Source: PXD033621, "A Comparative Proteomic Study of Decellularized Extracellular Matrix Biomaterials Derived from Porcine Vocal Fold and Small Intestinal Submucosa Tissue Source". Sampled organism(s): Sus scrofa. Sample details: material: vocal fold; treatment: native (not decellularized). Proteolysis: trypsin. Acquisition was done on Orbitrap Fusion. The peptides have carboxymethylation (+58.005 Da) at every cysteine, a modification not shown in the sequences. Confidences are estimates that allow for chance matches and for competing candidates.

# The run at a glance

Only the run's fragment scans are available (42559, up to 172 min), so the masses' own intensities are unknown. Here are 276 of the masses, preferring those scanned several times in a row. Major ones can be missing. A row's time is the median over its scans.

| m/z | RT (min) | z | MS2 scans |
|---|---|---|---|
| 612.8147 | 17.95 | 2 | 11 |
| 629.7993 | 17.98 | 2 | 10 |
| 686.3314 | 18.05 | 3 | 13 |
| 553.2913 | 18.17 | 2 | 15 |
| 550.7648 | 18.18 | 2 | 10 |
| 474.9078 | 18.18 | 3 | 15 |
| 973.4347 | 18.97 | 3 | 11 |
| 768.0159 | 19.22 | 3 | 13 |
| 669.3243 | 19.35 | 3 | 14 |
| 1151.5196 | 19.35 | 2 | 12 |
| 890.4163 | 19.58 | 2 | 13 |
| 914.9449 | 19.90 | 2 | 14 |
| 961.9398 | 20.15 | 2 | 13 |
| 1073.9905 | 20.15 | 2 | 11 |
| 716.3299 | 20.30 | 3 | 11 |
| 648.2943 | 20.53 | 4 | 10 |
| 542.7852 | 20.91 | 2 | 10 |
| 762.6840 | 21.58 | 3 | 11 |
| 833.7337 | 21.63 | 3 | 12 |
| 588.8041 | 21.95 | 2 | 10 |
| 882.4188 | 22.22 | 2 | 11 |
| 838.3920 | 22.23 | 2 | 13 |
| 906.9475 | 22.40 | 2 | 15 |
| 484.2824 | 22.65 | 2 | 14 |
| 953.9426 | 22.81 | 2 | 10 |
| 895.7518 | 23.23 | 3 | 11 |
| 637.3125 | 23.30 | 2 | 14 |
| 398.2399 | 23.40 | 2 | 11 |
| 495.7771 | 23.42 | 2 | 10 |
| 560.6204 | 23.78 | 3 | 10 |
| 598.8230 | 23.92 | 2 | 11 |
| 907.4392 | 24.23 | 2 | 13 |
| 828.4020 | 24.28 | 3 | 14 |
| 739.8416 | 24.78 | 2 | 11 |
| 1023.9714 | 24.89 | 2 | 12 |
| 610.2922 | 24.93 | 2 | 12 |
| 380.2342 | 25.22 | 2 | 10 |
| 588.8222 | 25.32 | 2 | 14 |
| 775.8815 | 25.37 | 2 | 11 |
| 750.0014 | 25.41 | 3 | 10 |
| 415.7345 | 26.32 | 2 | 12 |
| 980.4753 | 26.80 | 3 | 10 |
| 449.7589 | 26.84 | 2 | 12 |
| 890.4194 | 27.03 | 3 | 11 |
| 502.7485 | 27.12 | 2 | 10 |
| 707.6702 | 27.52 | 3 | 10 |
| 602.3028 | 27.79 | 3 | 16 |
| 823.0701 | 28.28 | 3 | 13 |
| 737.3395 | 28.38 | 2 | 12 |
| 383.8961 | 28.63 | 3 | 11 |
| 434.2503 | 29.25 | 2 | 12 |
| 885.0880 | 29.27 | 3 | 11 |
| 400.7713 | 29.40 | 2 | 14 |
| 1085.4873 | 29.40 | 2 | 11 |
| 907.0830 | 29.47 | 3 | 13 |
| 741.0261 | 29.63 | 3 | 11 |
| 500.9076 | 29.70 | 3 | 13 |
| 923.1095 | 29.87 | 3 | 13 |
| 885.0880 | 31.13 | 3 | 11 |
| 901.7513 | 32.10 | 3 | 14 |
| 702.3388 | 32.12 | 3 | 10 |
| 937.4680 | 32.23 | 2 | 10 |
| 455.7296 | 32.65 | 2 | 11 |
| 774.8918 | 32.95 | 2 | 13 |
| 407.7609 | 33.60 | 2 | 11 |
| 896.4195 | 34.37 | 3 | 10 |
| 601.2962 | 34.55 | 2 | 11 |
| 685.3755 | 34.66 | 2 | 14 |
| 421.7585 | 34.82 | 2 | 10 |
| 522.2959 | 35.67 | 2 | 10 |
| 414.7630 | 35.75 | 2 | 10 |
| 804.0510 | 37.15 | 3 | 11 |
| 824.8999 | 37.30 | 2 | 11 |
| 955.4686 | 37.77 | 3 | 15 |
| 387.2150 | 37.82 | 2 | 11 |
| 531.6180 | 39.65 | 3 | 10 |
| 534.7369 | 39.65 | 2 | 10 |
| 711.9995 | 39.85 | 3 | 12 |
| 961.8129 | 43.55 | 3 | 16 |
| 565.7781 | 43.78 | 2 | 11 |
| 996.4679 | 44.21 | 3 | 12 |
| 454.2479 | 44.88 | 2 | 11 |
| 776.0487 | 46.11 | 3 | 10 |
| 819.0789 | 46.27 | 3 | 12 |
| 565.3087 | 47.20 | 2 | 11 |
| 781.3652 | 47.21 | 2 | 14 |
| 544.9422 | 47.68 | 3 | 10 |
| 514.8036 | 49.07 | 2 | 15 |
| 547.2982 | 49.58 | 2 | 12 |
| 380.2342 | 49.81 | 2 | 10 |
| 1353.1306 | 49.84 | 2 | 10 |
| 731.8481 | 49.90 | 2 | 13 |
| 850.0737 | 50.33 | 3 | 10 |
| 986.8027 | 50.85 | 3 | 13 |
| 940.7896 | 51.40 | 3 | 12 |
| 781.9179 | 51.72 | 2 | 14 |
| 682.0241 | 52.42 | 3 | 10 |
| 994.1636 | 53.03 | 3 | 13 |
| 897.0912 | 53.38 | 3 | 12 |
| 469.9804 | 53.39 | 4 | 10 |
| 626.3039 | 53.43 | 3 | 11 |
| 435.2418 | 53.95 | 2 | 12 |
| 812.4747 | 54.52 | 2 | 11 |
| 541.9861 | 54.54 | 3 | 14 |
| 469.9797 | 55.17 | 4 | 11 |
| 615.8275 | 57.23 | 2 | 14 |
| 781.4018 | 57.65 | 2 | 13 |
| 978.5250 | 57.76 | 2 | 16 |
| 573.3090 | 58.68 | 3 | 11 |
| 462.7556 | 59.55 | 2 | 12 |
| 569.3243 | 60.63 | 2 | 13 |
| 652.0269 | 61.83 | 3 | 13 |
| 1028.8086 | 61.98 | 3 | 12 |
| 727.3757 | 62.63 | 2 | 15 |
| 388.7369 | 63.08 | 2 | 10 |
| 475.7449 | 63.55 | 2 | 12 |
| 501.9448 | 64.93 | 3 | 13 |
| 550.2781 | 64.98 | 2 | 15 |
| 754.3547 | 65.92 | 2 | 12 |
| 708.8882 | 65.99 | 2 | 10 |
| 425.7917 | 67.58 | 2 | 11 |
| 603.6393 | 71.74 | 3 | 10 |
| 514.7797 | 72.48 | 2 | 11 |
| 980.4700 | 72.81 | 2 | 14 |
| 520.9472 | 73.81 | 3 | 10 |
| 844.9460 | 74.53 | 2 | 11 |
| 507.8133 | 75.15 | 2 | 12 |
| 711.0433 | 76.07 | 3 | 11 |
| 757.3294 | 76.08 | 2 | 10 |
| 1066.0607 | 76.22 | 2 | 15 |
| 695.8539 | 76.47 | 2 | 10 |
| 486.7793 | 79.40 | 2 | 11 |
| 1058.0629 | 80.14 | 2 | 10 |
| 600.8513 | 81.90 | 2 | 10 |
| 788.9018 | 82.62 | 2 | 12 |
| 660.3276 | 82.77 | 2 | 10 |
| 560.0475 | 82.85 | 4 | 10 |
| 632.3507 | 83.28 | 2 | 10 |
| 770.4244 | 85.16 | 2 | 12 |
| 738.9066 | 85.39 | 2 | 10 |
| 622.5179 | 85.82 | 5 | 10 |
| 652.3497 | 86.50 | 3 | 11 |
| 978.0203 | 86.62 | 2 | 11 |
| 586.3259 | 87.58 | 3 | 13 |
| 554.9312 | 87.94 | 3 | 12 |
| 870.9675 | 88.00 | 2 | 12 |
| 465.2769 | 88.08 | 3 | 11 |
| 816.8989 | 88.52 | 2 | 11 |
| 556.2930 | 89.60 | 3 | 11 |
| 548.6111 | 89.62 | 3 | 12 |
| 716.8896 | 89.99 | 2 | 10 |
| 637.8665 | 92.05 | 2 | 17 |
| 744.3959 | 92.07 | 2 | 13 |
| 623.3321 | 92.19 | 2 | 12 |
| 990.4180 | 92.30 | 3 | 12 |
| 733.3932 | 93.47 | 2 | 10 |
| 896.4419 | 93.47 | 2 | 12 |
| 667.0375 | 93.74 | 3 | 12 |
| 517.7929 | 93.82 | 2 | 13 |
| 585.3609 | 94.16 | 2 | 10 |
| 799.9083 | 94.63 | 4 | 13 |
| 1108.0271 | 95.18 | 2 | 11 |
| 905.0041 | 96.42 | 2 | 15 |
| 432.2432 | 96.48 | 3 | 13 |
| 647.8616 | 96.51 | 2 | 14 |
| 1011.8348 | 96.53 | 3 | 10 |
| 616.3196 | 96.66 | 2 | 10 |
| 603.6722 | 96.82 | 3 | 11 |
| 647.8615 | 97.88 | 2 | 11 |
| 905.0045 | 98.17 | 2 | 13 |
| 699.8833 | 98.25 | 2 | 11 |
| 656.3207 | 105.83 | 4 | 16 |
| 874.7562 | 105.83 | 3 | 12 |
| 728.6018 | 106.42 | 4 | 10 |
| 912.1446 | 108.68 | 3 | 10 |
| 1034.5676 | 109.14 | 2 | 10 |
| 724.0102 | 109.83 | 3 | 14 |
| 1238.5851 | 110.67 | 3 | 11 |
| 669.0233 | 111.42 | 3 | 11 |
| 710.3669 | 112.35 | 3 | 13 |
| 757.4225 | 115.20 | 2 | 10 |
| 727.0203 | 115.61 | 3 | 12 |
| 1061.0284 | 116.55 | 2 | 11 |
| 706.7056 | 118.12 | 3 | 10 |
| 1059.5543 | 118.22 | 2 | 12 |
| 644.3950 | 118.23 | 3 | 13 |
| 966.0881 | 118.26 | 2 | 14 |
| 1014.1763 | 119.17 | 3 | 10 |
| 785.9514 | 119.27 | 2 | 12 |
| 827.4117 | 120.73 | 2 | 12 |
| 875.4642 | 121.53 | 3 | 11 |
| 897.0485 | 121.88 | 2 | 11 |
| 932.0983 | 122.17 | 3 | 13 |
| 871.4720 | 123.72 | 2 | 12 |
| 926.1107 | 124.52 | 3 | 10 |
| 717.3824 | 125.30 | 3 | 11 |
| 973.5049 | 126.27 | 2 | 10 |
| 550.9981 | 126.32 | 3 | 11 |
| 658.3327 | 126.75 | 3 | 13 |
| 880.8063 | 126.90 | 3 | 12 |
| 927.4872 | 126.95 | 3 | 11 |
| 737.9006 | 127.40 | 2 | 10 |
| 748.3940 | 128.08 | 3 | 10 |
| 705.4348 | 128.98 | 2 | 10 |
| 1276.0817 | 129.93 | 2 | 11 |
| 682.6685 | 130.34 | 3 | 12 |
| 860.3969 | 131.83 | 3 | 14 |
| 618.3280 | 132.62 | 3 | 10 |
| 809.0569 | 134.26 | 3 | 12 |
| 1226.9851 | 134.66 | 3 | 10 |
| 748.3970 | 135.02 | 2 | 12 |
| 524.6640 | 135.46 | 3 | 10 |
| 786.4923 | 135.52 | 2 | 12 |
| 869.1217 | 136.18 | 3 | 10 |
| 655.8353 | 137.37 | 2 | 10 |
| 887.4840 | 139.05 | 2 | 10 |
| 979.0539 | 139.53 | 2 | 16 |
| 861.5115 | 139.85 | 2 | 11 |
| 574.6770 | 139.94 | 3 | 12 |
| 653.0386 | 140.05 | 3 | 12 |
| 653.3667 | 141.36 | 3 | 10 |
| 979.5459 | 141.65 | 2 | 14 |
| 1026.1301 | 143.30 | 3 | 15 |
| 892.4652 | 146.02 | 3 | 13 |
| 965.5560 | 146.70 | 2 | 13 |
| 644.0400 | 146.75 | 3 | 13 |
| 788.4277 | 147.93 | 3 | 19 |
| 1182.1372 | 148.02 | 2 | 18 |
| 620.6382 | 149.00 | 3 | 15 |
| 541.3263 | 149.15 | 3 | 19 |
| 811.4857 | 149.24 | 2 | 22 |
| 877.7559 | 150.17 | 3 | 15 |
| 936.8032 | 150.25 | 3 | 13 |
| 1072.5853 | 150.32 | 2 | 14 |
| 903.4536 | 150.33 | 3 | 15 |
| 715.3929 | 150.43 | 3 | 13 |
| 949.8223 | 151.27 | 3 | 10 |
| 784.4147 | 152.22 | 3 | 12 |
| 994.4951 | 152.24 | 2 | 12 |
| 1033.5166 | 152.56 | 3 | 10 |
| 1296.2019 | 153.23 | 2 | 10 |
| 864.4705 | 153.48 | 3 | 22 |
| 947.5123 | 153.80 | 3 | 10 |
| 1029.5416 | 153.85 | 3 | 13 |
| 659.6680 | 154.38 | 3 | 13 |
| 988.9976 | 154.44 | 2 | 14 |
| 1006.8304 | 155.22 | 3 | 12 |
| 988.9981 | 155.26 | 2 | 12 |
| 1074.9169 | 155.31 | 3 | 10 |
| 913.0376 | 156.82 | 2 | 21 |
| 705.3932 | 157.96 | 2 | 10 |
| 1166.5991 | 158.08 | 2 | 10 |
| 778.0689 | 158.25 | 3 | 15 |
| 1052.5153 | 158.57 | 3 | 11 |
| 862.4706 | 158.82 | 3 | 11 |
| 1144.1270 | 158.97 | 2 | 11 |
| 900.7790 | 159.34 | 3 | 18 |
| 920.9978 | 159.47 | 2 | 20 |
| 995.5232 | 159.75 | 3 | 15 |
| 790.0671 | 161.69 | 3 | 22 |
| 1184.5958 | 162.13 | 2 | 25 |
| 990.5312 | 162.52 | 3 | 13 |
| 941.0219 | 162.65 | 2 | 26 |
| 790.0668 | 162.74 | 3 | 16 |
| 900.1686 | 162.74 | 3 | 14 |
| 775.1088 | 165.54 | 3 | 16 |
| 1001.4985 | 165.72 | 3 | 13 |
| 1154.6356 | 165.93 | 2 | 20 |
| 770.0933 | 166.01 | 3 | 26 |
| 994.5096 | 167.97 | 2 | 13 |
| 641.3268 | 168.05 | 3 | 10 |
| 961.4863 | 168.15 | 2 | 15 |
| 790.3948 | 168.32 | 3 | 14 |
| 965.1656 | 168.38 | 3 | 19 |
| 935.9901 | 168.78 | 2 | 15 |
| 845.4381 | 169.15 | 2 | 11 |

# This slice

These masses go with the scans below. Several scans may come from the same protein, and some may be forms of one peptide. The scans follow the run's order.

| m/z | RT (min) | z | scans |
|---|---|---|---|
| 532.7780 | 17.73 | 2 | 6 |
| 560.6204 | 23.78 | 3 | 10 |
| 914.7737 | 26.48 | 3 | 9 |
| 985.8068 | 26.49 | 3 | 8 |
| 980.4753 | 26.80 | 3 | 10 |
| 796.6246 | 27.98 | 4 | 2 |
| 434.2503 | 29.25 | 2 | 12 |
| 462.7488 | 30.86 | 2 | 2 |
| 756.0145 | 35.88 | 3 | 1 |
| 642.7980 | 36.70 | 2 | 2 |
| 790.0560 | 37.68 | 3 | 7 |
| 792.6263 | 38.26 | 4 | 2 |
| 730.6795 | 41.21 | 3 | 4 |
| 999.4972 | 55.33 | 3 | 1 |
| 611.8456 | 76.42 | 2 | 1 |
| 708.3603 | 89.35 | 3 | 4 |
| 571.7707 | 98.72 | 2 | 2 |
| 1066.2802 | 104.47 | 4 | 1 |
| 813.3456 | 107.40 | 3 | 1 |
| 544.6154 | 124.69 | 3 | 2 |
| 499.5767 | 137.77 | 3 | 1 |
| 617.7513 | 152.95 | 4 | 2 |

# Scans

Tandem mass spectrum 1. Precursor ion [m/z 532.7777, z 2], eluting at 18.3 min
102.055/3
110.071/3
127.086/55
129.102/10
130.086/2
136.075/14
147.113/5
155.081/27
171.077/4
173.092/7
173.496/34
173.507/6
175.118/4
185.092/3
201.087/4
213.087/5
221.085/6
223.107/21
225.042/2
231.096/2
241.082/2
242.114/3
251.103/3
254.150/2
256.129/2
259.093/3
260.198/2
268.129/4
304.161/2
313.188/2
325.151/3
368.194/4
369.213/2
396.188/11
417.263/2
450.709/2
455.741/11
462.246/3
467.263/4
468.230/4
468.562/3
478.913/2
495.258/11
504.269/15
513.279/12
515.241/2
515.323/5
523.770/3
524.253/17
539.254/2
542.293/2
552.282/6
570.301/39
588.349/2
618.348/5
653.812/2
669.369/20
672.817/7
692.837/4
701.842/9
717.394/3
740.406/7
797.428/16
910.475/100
Annotation:
175.118	y1 +R
513.279	y5
570.301	y6 +G
669.369	y7 +V
740.406	y8 +A
797.428	y9 +G
910.475	y10 +P(ox)
455.741	y10^2+
504.269	y11^2+ +P
155.081	b2 +GP
268.129	b3 +P(ox)
325.151	b4 +G
396.188	b5 +A
495.258	b6 +V
552.282	b7 +G
127.086	a2
368.194	a5
467.263	a6
523.770	p-18^2+
171.077	P(ox)G internal
185.092	PS internal
242.114	P(ox)GA internal
254.150	VGP internal
Suggested sequence: GPP(ox)GAVGPSGPR, probable, 90%

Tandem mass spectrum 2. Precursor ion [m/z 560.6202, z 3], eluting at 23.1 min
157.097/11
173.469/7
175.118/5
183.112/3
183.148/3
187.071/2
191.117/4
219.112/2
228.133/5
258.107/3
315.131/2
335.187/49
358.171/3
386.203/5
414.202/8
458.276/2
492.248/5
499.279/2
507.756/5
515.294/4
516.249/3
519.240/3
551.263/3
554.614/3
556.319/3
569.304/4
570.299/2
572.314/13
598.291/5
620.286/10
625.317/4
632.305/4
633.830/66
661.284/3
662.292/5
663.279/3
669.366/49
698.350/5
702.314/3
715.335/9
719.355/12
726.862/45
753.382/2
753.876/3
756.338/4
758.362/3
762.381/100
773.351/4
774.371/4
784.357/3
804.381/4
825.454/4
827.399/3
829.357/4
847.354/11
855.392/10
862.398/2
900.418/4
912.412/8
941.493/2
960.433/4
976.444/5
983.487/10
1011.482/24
Annotation:
175.118	y1 +R
458.276	y4 +P(ox)GL
515.294	y5 +G
572.314	y6 +G
669.366	y7 +P
335.187	y7^2+
825.454	y9 +GV
633.830	y13^2+
698.350	y14^2+ +E
726.862	y15^2+ +G
762.381	y16^2+ +A
157.097	b2 +GV
228.133	b3 +A
414.202	b5 +GE
855.392	b9
912.412	b10 +G
1011.482	b11 +V
625.317	y13-17^2+
386.203	a5
827.399	a9
983.487	a11
554.614	p-18^3+
187.071	GE internal
258.107	AGE internal
598.291	P(ox)GRDGV internal
Suggested sequence: GVAGEP(ox)GRDGVPGGP(ox)GLR, likely, 70%; something unlisted, unlikely, 30%

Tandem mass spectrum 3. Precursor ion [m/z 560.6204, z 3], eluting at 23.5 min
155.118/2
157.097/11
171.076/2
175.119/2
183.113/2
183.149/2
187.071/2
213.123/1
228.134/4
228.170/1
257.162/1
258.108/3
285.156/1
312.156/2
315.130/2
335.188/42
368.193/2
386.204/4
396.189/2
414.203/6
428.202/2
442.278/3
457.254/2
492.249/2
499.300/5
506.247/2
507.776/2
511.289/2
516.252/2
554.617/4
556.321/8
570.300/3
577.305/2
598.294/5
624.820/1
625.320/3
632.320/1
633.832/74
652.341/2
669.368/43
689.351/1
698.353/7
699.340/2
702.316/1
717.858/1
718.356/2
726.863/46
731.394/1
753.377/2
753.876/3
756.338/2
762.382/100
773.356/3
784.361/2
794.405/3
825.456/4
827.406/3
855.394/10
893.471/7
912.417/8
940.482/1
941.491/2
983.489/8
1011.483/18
Annotation:
175.119	y1 +R
442.278	y4 +PGL
499.300	y5 +G
556.321	y6 +G
669.368	y7 +P(ox)
335.188	y7^2+
825.456	y9 +GV
940.482	y10 +D
577.305	y12^2+ +GR
633.832	y13^2+ +P(ox)
698.353	y14^2+ +E
726.863	y15^2+ +G
762.382	y16^2+ +A
157.097	b2 +GV
228.134	b3 +A
285.156	b4 +G
414.203	b5 +E
855.394	b9
428.202	b9^2+
912.417	b10 +G
1011.483	b11 +V
506.247	b11^2+
753.377	b17^2+
652.341	y7-17
625.320	y13-17^2+
689.351	y14-18^2+
717.858	y15-18^2+
718.356	y15-17^2+
753.876	y16-17^2+
396.189	b5-18
257.162	a4
386.204	a5
827.406	a9
983.489	a11
554.617	p-18^3+
171.076	P(ox)G internal
187.071	GE internal
213.123	VP(ox) internal
258.108	AGE internal
598.294	P(ox)GRDGV internal
941.491	y10 13C
Suggested sequence: GVAGEP(ox)GRDGVP(ox)GGPGLR, probable, 90%

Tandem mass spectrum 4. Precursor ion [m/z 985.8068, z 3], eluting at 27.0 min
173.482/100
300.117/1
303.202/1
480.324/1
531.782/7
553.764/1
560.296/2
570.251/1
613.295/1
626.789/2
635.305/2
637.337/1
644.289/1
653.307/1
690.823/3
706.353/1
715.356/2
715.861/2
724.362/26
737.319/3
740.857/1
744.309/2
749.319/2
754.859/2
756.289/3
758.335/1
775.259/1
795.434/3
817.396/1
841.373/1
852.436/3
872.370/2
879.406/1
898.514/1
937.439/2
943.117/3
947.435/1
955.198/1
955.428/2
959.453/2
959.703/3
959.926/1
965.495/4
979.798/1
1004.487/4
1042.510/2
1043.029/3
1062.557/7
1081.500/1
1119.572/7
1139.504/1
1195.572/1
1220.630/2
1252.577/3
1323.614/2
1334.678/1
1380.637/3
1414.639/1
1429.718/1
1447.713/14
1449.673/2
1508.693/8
Annotation:
303.202	y3 +GVK
795.434	y8
965.495	y10 +P(ox)G
1062.557	y11 +P
531.782	y11^2+
1119.572	y12 +G
560.296	y12^2+
1220.630	y13 +T
1334.678	y15 +GG
1447.713	y16 +P(ox)
724.362	y16^2+
943.117	y31^3+
1449.673	y32^2+ +A
613.295	b7
1139.504	b13
570.251	b13^2+
1252.577	b14 +I
626.789	b14^2+
1323.614	b15 +A
1380.637	b16 +G
690.823	b16^2+
1508.693	b17 +Q
754.859	b17^2+
947.435	b22^2+
1429.718	y16-18
715.356	y16-18^2+
715.861	y16-17^2+
653.307	b15-18^2+
979.798	p-18^3+
300.117	P(ox)GE internal
Suggested sequence: GAP(ox)GEKGEGGP(ox)P(ox)GIAGQP(ox)GGTGPP(ox)GPP(ox)GPQGVK, unlikely, 35%; something unlisted, likely, 65%

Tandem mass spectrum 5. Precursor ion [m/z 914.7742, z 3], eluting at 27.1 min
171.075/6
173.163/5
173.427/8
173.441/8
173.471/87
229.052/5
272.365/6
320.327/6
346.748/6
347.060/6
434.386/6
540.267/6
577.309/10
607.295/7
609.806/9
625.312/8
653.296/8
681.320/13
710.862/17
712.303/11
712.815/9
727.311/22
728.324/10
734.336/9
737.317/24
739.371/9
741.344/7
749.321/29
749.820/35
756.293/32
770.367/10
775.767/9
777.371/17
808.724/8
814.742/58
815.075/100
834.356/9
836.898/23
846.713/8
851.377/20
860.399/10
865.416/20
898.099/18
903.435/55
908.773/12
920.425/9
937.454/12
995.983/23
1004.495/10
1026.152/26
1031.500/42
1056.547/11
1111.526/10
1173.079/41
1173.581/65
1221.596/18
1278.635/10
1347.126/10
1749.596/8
Annotation:
1056.547	y10
577.309	y11^2+ +P
710.862	y14^2+ +PP(ox)G
739.371	y15^2+ +G
903.435	y19^2+
995.983	y21^2+ +GQ
1031.500	y22^2+ +A
1173.079	y25^2+ +P(ox)GI
1221.596	y26^2+ +P
1278.635	y28^2+ +GG
681.320	b8
937.454	b11 +AGQ
734.336	b9-18
920.425	b11-17
908.773	p-18^3+
1173.581	y25^2+ 13C
Suggested sequence: GEGGPP(ox)GIAGQP(ox)GGTGPP(ox)GPP(ox)GP(ox)QGVKGER, unlikely, 30%; something unlisted, likely, 70%

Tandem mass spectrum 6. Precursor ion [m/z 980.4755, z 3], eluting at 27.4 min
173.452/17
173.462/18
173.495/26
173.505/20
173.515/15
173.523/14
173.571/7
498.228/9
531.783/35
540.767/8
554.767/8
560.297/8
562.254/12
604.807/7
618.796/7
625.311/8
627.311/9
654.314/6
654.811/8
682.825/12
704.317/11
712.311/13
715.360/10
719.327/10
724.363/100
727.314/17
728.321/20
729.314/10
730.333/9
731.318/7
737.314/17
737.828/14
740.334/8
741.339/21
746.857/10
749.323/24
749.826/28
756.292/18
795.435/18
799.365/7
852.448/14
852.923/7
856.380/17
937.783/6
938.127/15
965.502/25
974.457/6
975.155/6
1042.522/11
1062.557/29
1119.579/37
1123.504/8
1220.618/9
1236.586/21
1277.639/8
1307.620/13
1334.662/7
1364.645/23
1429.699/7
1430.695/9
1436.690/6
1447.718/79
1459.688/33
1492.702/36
Annotation:
795.435	y8
965.502	y10 +P(ox)G
1062.557	y11 +P
531.783	y11^2+
1119.579	y12 +G
560.297	y12^2+
1220.618	y13 +T
1277.639	y14 +G
1334.662	y15 +G
1447.718	y16 +P(ox)
724.363	y16^2+
1042.522	y23^2+
937.783	y31^3+
799.365	b9
856.380	b10 +G
1123.504	b13 +PP(ox)G
562.254	b13^2+
1236.586	b14 +I
618.796	b14^2+
1307.620	b15 +A
654.314	b15^2+
1364.645	b16 +G
682.825	b16^2+
1492.702	b17 +Q
746.857	b17^2+
1429.699	y16-18
1430.695	y16-17
715.360	y16-18^2+
654.811	b15^2+ 13C
Suggested sequence: GAP(ox)GEKGEGGPP(ox)GIAGQP(ox)GGTGPP(ox)GPP(ox)GPQGVK, unlikely, 30%; something unlisted, likely, 70%

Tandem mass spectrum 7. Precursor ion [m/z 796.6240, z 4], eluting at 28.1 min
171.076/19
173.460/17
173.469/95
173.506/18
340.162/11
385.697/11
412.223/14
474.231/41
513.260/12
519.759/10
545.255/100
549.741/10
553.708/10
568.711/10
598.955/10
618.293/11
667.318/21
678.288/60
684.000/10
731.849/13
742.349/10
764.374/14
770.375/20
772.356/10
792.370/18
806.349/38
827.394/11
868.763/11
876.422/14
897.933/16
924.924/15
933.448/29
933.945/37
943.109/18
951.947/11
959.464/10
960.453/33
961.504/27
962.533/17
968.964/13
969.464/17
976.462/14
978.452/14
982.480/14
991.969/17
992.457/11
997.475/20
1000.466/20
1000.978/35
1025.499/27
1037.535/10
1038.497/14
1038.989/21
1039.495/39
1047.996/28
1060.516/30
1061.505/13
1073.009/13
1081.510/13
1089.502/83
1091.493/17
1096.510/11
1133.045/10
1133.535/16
Annotation: none made
Suggested sequence: none found

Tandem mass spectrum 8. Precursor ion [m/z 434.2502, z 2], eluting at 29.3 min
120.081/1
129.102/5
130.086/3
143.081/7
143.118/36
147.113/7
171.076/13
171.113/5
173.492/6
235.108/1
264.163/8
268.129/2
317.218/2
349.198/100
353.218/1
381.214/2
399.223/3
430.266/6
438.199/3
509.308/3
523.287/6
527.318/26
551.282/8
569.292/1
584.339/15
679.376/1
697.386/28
Annotation:
147.113	y1 +K
317.218	y3 +GL
430.266	y4 +P(ox)
527.318	y5 +P
264.163	y5^2+
584.339	y6 +G
697.386	y7 +P(ox)
349.198	y7^2+
171.113	b2 +GL
551.282	b6
129.102	y1-18
130.086	y1-17
143.118	a2
523.287	a6
143.081	P(ox)G-28 internal
171.076	P(ox)G internal
268.129	P(ox)GP internal
381.214	LP(ox)GP internal
438.199	P(ox)GPP(ox)G internal
Suggested sequence: GLP(ox)GPP(ox)GLK, likely, 75%; something unlisted, unlikely, 25%

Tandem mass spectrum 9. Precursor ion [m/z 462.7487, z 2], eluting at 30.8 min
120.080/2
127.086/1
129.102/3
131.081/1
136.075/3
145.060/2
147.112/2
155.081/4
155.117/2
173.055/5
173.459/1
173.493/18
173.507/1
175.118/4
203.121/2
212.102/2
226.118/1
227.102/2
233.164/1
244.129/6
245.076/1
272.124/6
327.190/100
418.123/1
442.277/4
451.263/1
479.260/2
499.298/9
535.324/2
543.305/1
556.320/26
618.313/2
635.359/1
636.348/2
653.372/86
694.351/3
Relative to scan 3, this peptide measures about 755.36 Da lighter. Recurring here: scan 3's y1, y4, y5 and y6.
Annotation:
175.118	y1 +R
442.277	y4 +PGL
499.298	y5 +G
556.320	y6 +G
653.372	y7 +P
327.190	y7^2+
173.055	b2 +DG
272.124	b3 +V
636.348	y7-17
145.060	a2
244.129	a3
127.086	PG-28 internal
155.081	PG internal
212.102	PGG internal
479.260	PGGPGL internal
Suggested sequence: DGVPGGPGLR, confident, 99%

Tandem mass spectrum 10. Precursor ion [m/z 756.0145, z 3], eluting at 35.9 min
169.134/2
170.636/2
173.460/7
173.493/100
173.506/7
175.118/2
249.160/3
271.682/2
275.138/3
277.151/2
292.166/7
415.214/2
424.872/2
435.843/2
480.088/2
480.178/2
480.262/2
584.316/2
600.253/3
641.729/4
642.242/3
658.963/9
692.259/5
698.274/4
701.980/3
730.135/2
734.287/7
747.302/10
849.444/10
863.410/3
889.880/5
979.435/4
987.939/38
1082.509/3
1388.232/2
Annotation:
849.444	y7
889.880	y14^2+
987.939	y16^2+ +PV
658.963	y16^3+
292.166	b2 +YK
979.435	y16-17^2+
275.138	b2-17
Suggested sequence: YKPVCNQVECHPYLNQSK, possible, 60%; something unlisted, possible, 40%

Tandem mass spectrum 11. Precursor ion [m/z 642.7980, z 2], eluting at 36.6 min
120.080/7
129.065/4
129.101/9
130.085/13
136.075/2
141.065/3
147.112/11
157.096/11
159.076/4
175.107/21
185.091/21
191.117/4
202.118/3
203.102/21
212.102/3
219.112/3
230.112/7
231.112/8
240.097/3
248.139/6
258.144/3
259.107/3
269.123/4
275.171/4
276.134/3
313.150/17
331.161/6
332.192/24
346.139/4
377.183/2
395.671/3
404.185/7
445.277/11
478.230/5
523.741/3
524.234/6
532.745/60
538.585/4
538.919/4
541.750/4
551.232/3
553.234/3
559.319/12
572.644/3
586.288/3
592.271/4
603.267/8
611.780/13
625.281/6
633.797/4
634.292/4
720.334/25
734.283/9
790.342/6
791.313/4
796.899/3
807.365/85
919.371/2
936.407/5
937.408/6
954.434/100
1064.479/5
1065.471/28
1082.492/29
Annotation:
147.112	y1 +K
275.171	y2 +Q
332.192	y3 +G
445.277	y4 +L
559.319	y5 +N
720.334	y6 +C
807.365	y7 +S
404.185	y7^2+
954.434	y8 +F
1082.492	y9 +Q
541.750	y9^2+
592.271	y10^2+ +T
203.102	b2 +TT
331.161	b3 +Q
478.230	b4 +F
129.101	y1-18
130.085	y1-17
258.144	y2-17
790.342	y7-17
395.671	y7-17^2+
937.408	y8-17
1064.479	y9-18
1065.471	y9-17
532.745	y9-18^2+
185.091	b2-18
313.150	b3-18
175.107	a2
633.797	p-18^2+
202.118	TQ-28 internal
212.102	TQ-18 internal
230.112	TQ internal
248.139	QF-28 internal
276.134	QF internal
377.183	TQF internal
120.080	imm. F
634.292	p-18^2+ 13C
Suggested sequence: TTQFSCNLGQK, confident, 99%

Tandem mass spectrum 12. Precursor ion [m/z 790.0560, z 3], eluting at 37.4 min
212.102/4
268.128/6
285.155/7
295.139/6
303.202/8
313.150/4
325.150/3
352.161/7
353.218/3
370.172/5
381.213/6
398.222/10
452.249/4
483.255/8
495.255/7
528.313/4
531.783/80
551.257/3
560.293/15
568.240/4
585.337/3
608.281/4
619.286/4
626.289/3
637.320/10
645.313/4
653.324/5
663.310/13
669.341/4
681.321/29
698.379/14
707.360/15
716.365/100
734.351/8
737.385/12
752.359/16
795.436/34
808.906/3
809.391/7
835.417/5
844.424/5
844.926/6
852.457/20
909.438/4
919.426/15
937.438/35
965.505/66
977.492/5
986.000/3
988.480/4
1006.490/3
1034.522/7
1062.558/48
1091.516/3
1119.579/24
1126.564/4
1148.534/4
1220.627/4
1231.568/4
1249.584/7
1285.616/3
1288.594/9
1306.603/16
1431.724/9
Annotation:
303.202	y3 +GVK
528.313	y5 +PQ
585.337	y6 +G
698.379	y7 +P(ox)
795.436	y8 +P
398.222	y8^2+
852.457	y9 +G
965.505	y10 +P(ox)
483.255	y10^2+
1062.558	y11 +P
531.783	y11^2+
1119.579	y12 +G
560.293	y12^2+
1220.627	y13 +T
1431.724	y16 +PGG
716.365	y16^2+
808.906	y18^2+ +GQ
844.424	y19^2+ +A
986.000	y22^2+ +P(ox)GI
1034.522	y23^2+ +P
568.240	b7
681.321	b8 +I
752.359	b9 +A
937.438	b11 +GQ
1091.516	b13 +PG
1148.534	b14 +G
1249.584	b15 +T
1306.603	b16 +G
707.360	y16-18^2+
977.492	y22-17^2+
663.310	b8-18
734.351	b9-18
919.426	b11-18
1231.568	b15-18
1288.594	b16-18
653.324	a8
909.438	a11
212.102	GGP internal
268.128	GPP(ox) internal
285.155	QGV internal
313.150	PGGT internal
325.150	GGPP(ox) internal
370.172	PGGTG internal
381.213	PP(ox)GI internal
452.249	PP(ox)GIA internal
844.926	y19^2+ 13C
Suggested sequence: GEGGPP(ox)GIAGQPGGTGPP(ox)GPP(ox)GPQGVK, likely, 70%; something unlisted, unlikely, 30%

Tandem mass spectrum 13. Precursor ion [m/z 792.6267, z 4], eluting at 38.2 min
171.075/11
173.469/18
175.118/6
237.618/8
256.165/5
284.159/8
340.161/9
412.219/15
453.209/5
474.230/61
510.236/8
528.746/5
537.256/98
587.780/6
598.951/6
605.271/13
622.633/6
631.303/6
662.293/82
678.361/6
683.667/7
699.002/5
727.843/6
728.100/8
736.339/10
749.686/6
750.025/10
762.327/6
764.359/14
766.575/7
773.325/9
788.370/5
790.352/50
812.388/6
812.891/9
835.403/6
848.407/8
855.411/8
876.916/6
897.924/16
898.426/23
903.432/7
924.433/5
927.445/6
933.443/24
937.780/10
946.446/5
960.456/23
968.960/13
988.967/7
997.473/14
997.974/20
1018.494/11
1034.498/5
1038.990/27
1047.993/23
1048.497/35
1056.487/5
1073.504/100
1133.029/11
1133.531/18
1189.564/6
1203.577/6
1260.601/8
Annotation:
175.118	y1 +R
474.230	y4 +P(ox)GE
237.618	y4^2+
605.271	y5 +M
662.293	y6 +G
790.352	y7 +Q
903.432	y8 +L
960.456	y9 +G
1073.504	y10 +P(ox)
537.256	y10^2+
587.780	y11^2+ +T
340.161	b5
453.209	b6 +P(ox)
510.236	b7 +G
1203.577	b15
1260.601	b16 +G
764.359	b19^2+ +PP(ox)G
812.891	b20^2+ +P
897.924	b22^2+ +P(ox)G
933.443	b23^2+ +A
968.960	b24^2+ +A
997.473	b25^2+ +G
1047.993	b26^2+ +T
1133.029	b28^2+ +P(ox)G
1189.564	b29^2+ +L
773.325	y7-17
1056.487	y10-17
528.746	y10-17^2+
924.433	b23-18^2+
988.967	b25-17^2+
1038.990	b26-18^2+
788.370	p-17^4+
171.075	P(ox)G internal
284.159	P(ox)GL internal
412.219	P(ox)GLQ internal
898.426	b22^2+ 13C
997.974	b25^2+ 13C
1048.497	b26^2+ 13C
1133.531	b28^2+ 13C
Suggested sequence: GGAGPP(ox)GPEGGKGPAGPP(ox)GPP(ox)GAAGTP(ox)GLQGMP(ox)GER, possible, 45%; GGAGPP(ox)GPEGGKGPAGP(ox)P(ox)GPPGAAGTP(ox)GLQGMP(ox)GER, unlikely, 15%; GGAGPP(ox)GPEGGKGPAGP(ox)PGPP(ox)GAAGTP(ox)GLQGMP(ox)GER, unlikely, 5%; something unlisted, unlikely, 35%

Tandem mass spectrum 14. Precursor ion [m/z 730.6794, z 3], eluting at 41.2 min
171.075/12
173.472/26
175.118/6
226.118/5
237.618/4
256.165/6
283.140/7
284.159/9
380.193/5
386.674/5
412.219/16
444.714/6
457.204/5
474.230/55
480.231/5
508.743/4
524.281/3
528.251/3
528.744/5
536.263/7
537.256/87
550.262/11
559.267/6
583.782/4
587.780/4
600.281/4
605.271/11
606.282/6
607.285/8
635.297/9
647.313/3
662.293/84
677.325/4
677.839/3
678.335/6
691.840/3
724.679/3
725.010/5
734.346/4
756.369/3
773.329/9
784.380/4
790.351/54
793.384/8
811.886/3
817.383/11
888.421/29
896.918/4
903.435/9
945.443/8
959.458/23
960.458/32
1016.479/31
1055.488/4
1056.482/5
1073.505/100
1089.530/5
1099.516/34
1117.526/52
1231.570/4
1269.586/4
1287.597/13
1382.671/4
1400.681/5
Annotation:
175.118	y1 +R
474.230	y4 +P(ox)GE
237.618	y4^2+
605.271	y5 +M
662.293	y6 +G
790.351	y7 +Q
903.435	y8 +L
960.458	y9 +G
1073.505	y10 +P(ox)
537.256	y10^2+
587.780	y11^2+ +T
1231.570	y12 +G
226.118	b3 +GPA
283.140	b4 +G
380.193	b5 +P
550.262	b7 +P(ox)G
647.313	b8 +P
817.383	b10 +P(ox)G
888.421	b11 +A
959.458	b12 +A
1016.479	b13 +G
1117.526	b14 +T
1287.597	b16 +P(ox)G
1400.681	b17 +L
457.204	y4-17
773.329	y7-17
386.674	y7-18^2+
1055.488	y10-18
1056.482	y10-17
528.251	y10-18^2+
528.744	y10-17^2+
607.285	y12-18^2+
811.886	y17-18^2+
896.918	y19-18^2+
945.443	y20-18^2+
1099.516	b14-18
1269.586	b16-18
1382.671	b17-18
1089.530	a14
724.679	p-18^3+
725.010	p-17^3+
171.075	P(ox)G internal
284.159	P(ox)GL internal
412.219	P(ox)GLQ internal
600.281	P(ox)GLQGM internal
Suggested sequence: GPAGPP(ox)GPP(ox)GAAGTP(ox)GLQGMP(ox)GER, likely, 70%; something unlisted, unlikely, 30%

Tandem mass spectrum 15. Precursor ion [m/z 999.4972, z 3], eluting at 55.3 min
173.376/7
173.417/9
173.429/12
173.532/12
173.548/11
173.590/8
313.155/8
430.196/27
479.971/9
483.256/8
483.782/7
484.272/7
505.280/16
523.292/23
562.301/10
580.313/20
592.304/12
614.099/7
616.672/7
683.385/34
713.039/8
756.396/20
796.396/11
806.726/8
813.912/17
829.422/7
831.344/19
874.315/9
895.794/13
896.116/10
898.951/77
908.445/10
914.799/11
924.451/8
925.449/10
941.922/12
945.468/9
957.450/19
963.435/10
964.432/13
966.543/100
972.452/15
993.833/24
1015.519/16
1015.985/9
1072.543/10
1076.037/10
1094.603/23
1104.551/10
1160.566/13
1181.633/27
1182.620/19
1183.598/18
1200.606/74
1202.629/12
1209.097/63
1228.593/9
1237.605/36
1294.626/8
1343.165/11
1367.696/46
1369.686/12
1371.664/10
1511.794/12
Annotation: none made
Suggested sequence: none found

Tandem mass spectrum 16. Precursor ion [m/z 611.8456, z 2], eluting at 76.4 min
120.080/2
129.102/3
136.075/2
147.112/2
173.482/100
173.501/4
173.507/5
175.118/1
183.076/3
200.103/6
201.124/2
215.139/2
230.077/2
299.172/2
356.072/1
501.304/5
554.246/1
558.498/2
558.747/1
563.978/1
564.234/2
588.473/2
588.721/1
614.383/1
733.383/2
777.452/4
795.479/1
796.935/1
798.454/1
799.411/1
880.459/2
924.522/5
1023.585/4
Annotation:
147.112	y1 +K
501.304	y5
614.383	y6 +L
777.452	y7 +Y
924.522	y8 +F
1023.585	y9 +V
200.103	b2 +AQ
299.172	b3 +V
129.102	y1-18
183.076	b2-17
120.080	imm. F
136.075	imm. Y
Suggested sequence: AQVFYLPVGTK, confident, 99%

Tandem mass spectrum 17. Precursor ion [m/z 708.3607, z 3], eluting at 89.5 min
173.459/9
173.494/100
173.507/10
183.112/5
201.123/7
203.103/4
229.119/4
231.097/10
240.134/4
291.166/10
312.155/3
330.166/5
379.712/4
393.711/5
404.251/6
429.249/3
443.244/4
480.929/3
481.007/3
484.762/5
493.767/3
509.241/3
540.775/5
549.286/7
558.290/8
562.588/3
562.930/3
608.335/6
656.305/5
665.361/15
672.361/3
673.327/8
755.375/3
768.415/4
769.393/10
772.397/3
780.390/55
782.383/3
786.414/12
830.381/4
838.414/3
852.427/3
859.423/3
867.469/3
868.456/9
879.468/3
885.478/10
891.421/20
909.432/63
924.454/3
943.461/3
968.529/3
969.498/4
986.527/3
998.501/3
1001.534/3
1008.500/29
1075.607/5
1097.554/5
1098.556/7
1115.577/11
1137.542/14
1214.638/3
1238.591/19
Annotation: none made
Suggested sequence: not identified

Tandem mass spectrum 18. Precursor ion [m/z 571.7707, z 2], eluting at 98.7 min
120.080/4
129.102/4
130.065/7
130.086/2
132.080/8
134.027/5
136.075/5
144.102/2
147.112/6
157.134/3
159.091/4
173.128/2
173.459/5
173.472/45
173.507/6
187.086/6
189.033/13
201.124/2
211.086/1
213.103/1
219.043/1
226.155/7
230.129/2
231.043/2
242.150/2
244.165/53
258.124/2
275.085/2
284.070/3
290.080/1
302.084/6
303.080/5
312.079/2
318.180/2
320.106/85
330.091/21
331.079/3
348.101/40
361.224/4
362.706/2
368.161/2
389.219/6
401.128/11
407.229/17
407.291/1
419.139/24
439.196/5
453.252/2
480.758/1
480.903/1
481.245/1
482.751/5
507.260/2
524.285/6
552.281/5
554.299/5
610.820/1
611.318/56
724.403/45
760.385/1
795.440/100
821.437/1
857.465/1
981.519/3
Annotation:
147.112	y1 +K
244.165	y2 +P
407.229	y3 +Y
554.299	y4 +F
611.318	y5 +G
724.403	y6 +L
362.706	y6^2+
795.440	y7 +A
981.519	y8 +W
348.101	b2 +CW
419.139	b3 +A
129.102	y1-18
130.086	y1-17
226.155	y2-18
389.219	y3-18
482.751	y8-17^2+
330.091	b2-18
401.128	b3-18
134.027	a1
320.106	a2
230.129	WA-28 internal
242.150	ALG internal
258.124	WA internal
318.180	LGF internal
368.161	GFY internal
481.245	LGFY internal
120.080	imm. F
136.075	imm. Y
159.091	imm. W
Suggested sequence: CWALGFYPK, confident, 99%

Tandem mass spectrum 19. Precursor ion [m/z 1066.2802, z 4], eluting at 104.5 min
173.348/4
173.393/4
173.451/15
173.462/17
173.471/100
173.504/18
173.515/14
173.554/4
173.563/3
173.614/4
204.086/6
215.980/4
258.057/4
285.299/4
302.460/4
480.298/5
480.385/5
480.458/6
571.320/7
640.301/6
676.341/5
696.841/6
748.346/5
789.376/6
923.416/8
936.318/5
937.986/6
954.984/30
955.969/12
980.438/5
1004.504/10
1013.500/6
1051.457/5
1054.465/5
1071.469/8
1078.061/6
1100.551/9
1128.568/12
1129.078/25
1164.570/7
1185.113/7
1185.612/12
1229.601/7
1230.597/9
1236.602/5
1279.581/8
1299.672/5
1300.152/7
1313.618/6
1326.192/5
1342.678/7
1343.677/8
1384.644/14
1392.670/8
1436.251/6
Annotation:
1013.500	y8
1100.551	y9 +S
1229.601	y10 +E
1342.678	y11 +L
954.984	y16^2+
1004.504	y17^2+ +V
1078.061	y18^2+ +F
1128.568	y19^2+ +T
1185.113	y20^2+ +I
1299.672	y22^2+ +TQ
923.416	b8
980.438	b9 +G
1051.457	b10 +A
1164.570	b11 +L
1279.581	b12 +D
640.301	b12^2+
1392.670	b13 +L
696.841	b13^2+
789.376	b16^2+ +GGA
1129.078	y19^2+ 13C
1185.612	y20^2+ 13C
1230.597	y10 13C
1343.677	y11 13C
Suggested sequence: KGDTQETYGALDLGGASTQITFVPQNQVLESPENTLHFR, probable, 90%

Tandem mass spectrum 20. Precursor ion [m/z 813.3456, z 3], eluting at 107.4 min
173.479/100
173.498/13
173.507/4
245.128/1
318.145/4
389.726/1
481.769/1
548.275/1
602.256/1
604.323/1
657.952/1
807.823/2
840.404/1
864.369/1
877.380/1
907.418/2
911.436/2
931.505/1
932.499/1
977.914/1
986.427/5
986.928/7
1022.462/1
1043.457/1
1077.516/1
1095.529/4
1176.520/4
Annotation:
907.418	y7
1176.520	y10 +PGD
807.823	y13^2+ +YCN
864.369	y14^2+ +L
986.427	y16^2+ +PF
245.128	y2-17
977.914	y16-17^2+
318.145	b3-18
986.928	y16^2+ 13C
Suggested sequence: FSTMPFLYCNPGDICHYASR, probable, 90%

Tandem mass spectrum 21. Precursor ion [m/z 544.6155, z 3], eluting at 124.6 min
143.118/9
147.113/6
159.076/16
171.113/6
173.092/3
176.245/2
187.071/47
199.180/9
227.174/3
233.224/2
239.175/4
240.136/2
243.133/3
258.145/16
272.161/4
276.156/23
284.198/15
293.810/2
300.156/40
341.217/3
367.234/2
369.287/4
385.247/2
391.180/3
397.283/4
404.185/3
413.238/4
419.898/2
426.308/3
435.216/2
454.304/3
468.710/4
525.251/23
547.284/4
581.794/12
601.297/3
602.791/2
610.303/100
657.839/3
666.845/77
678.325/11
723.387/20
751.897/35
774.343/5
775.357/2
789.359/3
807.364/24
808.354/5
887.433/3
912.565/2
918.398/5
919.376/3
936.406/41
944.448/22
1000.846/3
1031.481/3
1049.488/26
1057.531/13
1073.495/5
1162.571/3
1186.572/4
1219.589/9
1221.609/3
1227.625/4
Annotation:
147.113	y1 +K
276.156	y2 +Q(deam)
1219.589	y10
610.303	y10^2+
666.845	y11^2+ +L
171.113	b2 +VA
300.156	b3 +E
413.238	b4 +L
258.145	y2-18
601.297	y10-18^2+
657.839	y11-18^2+
143.118	a2
272.161	a3
385.247	a4
Suggested sequence: VAELARDLVEMEQ(deam)K, possible, 55%; something unlisted, possible, 45%

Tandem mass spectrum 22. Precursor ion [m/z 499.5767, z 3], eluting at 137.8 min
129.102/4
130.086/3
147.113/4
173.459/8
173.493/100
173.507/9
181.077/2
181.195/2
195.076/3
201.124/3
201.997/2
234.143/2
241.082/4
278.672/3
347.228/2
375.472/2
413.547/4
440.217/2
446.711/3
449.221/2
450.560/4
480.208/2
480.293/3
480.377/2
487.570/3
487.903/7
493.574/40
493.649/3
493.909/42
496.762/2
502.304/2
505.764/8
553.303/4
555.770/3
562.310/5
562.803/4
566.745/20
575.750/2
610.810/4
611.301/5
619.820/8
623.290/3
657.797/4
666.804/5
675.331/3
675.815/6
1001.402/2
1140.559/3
Annotation:
147.113	y1 +K
234.143	y2 +S
347.228	y3 +L
449.221	y9^2+
505.764	y10^2+ +L
562.310	y11^2+ +L
619.820	y12^2+ +D
413.547	y12^3+
129.102	y1-18
130.086	y1-17
440.217	y9-18^2+
496.762	y10-18^2+
553.303	y11-18^2+
610.810	y12-18^2+
611.301	y12-17^2+
675.331	y13-18^2+
241.082	b2-18
493.574	p-18^3+
201.124	LS internal
493.909	p-18^3+ 13C
Suggested sequence: EEDLLAAIAADLSK plus a calcium ion in place of two protons (+37.947 Da), site not determined, probable, 90%

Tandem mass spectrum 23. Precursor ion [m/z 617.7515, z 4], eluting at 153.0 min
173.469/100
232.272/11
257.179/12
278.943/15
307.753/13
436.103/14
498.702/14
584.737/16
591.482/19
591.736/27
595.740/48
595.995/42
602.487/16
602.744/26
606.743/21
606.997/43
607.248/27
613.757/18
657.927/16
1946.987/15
Annotation: none made
Suggested sequence: unidentified

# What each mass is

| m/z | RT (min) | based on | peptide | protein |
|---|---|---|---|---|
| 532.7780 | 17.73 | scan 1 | GPP(ox)GAVGPSGPR | COL3A1 |
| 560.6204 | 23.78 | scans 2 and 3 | GVAGEP(ox)GRDGVP(ox)GGPGLR | COL3A1 |
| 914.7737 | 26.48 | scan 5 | GEGGPP(ox)GIAGQP(ox)GGTGPP(ox)GPP(ox)GP(ox)QGVKGER (only a guess) | COL3A1, if the peptide is right |
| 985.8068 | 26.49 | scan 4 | GAP(ox)GEKGEGGP(ox)P(ox)GIAGQP(ox)GGTGPP(ox)GPP(ox)GPQGVK (only a guess) | COL3A1, if the peptide is right |
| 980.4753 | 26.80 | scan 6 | GAP(ox)GEKGEGGPP(ox)GIAGQP(ox)GGTGPP(ox)GPP(ox)GPQGVK (only a guess) | COL3A1, if the peptide is right |
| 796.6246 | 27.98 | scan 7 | no label | - |
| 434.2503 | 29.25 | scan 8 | GLP(ox)GPP(ox)GLK (uncertain) | COL3A1, if the peptide is right |
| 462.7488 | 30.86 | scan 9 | DGVPGGPGLR | COL3A1 |
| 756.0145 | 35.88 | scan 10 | YKPVCNQVECHPYLNQSK (uncertain) | AKR1C8, if the peptide is right |
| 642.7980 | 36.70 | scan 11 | TTQFSCNLGQK | Cytosolic fatty-acid binding proteins domain-containing protein (A0A8D0WWD7) |
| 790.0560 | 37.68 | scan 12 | GEGGPP(ox)GIAGQPGGTGPP(ox)GPP(ox)GPQGVK (uncertain) | COL3A1, if the peptide is right |
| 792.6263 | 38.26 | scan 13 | GGAGPP(ox)GPEGGKGPAGPP(ox)GPP(ox)GAAGTP(ox)GLQGMP(ox)GER (only a guess) | COL3A1, if the peptide is right |
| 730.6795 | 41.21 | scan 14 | GPAGPP(ox)GPP(ox)GAAGTP(ox)GLQGMP(ox)GER (uncertain) | COL3A1, if the peptide is right |
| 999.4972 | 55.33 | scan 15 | no label | - |
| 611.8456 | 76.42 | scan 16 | AQVFYLPVGTK | L-type lectin-like domain-containing protein (A0A8D1KU14) |
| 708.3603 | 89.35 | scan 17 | no label | - |
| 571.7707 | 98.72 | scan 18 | CWALGFYPK | SLA-2 |
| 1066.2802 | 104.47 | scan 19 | KGDTQETYGALDLGGASTQITFVPQNQVLESPENTLHFR | ENTPD1 |
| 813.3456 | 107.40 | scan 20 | FSTMPFLYCNPGDICHYASR | COL4A2 |
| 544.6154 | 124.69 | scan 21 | VAELARDLVEMEQ(deam)K (uncertain) | Golgin subfamily B member 1 isoform X6 (A0A480R0Y1), if the peptide is right |
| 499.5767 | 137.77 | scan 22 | EEDLLAAIAADLSK and a calcium ion in place of two protons (+37.947 Da), position not fixed by the fragments | Aldehyde dehydrogenase family 3 member A2 (A0A8D1AWL6) |
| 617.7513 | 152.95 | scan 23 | no label | - |

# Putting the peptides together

- Scans 1, 3 and 9: 3 peptides of Collagen type III alpha 1 chain (COL3A1, A0A8D2BLC3). These scans cover residues 525-542 and 690-701 of its 1471 residues. Scans 2, 4, 5, 6, 8, 12, 13 and 14 may belong here too.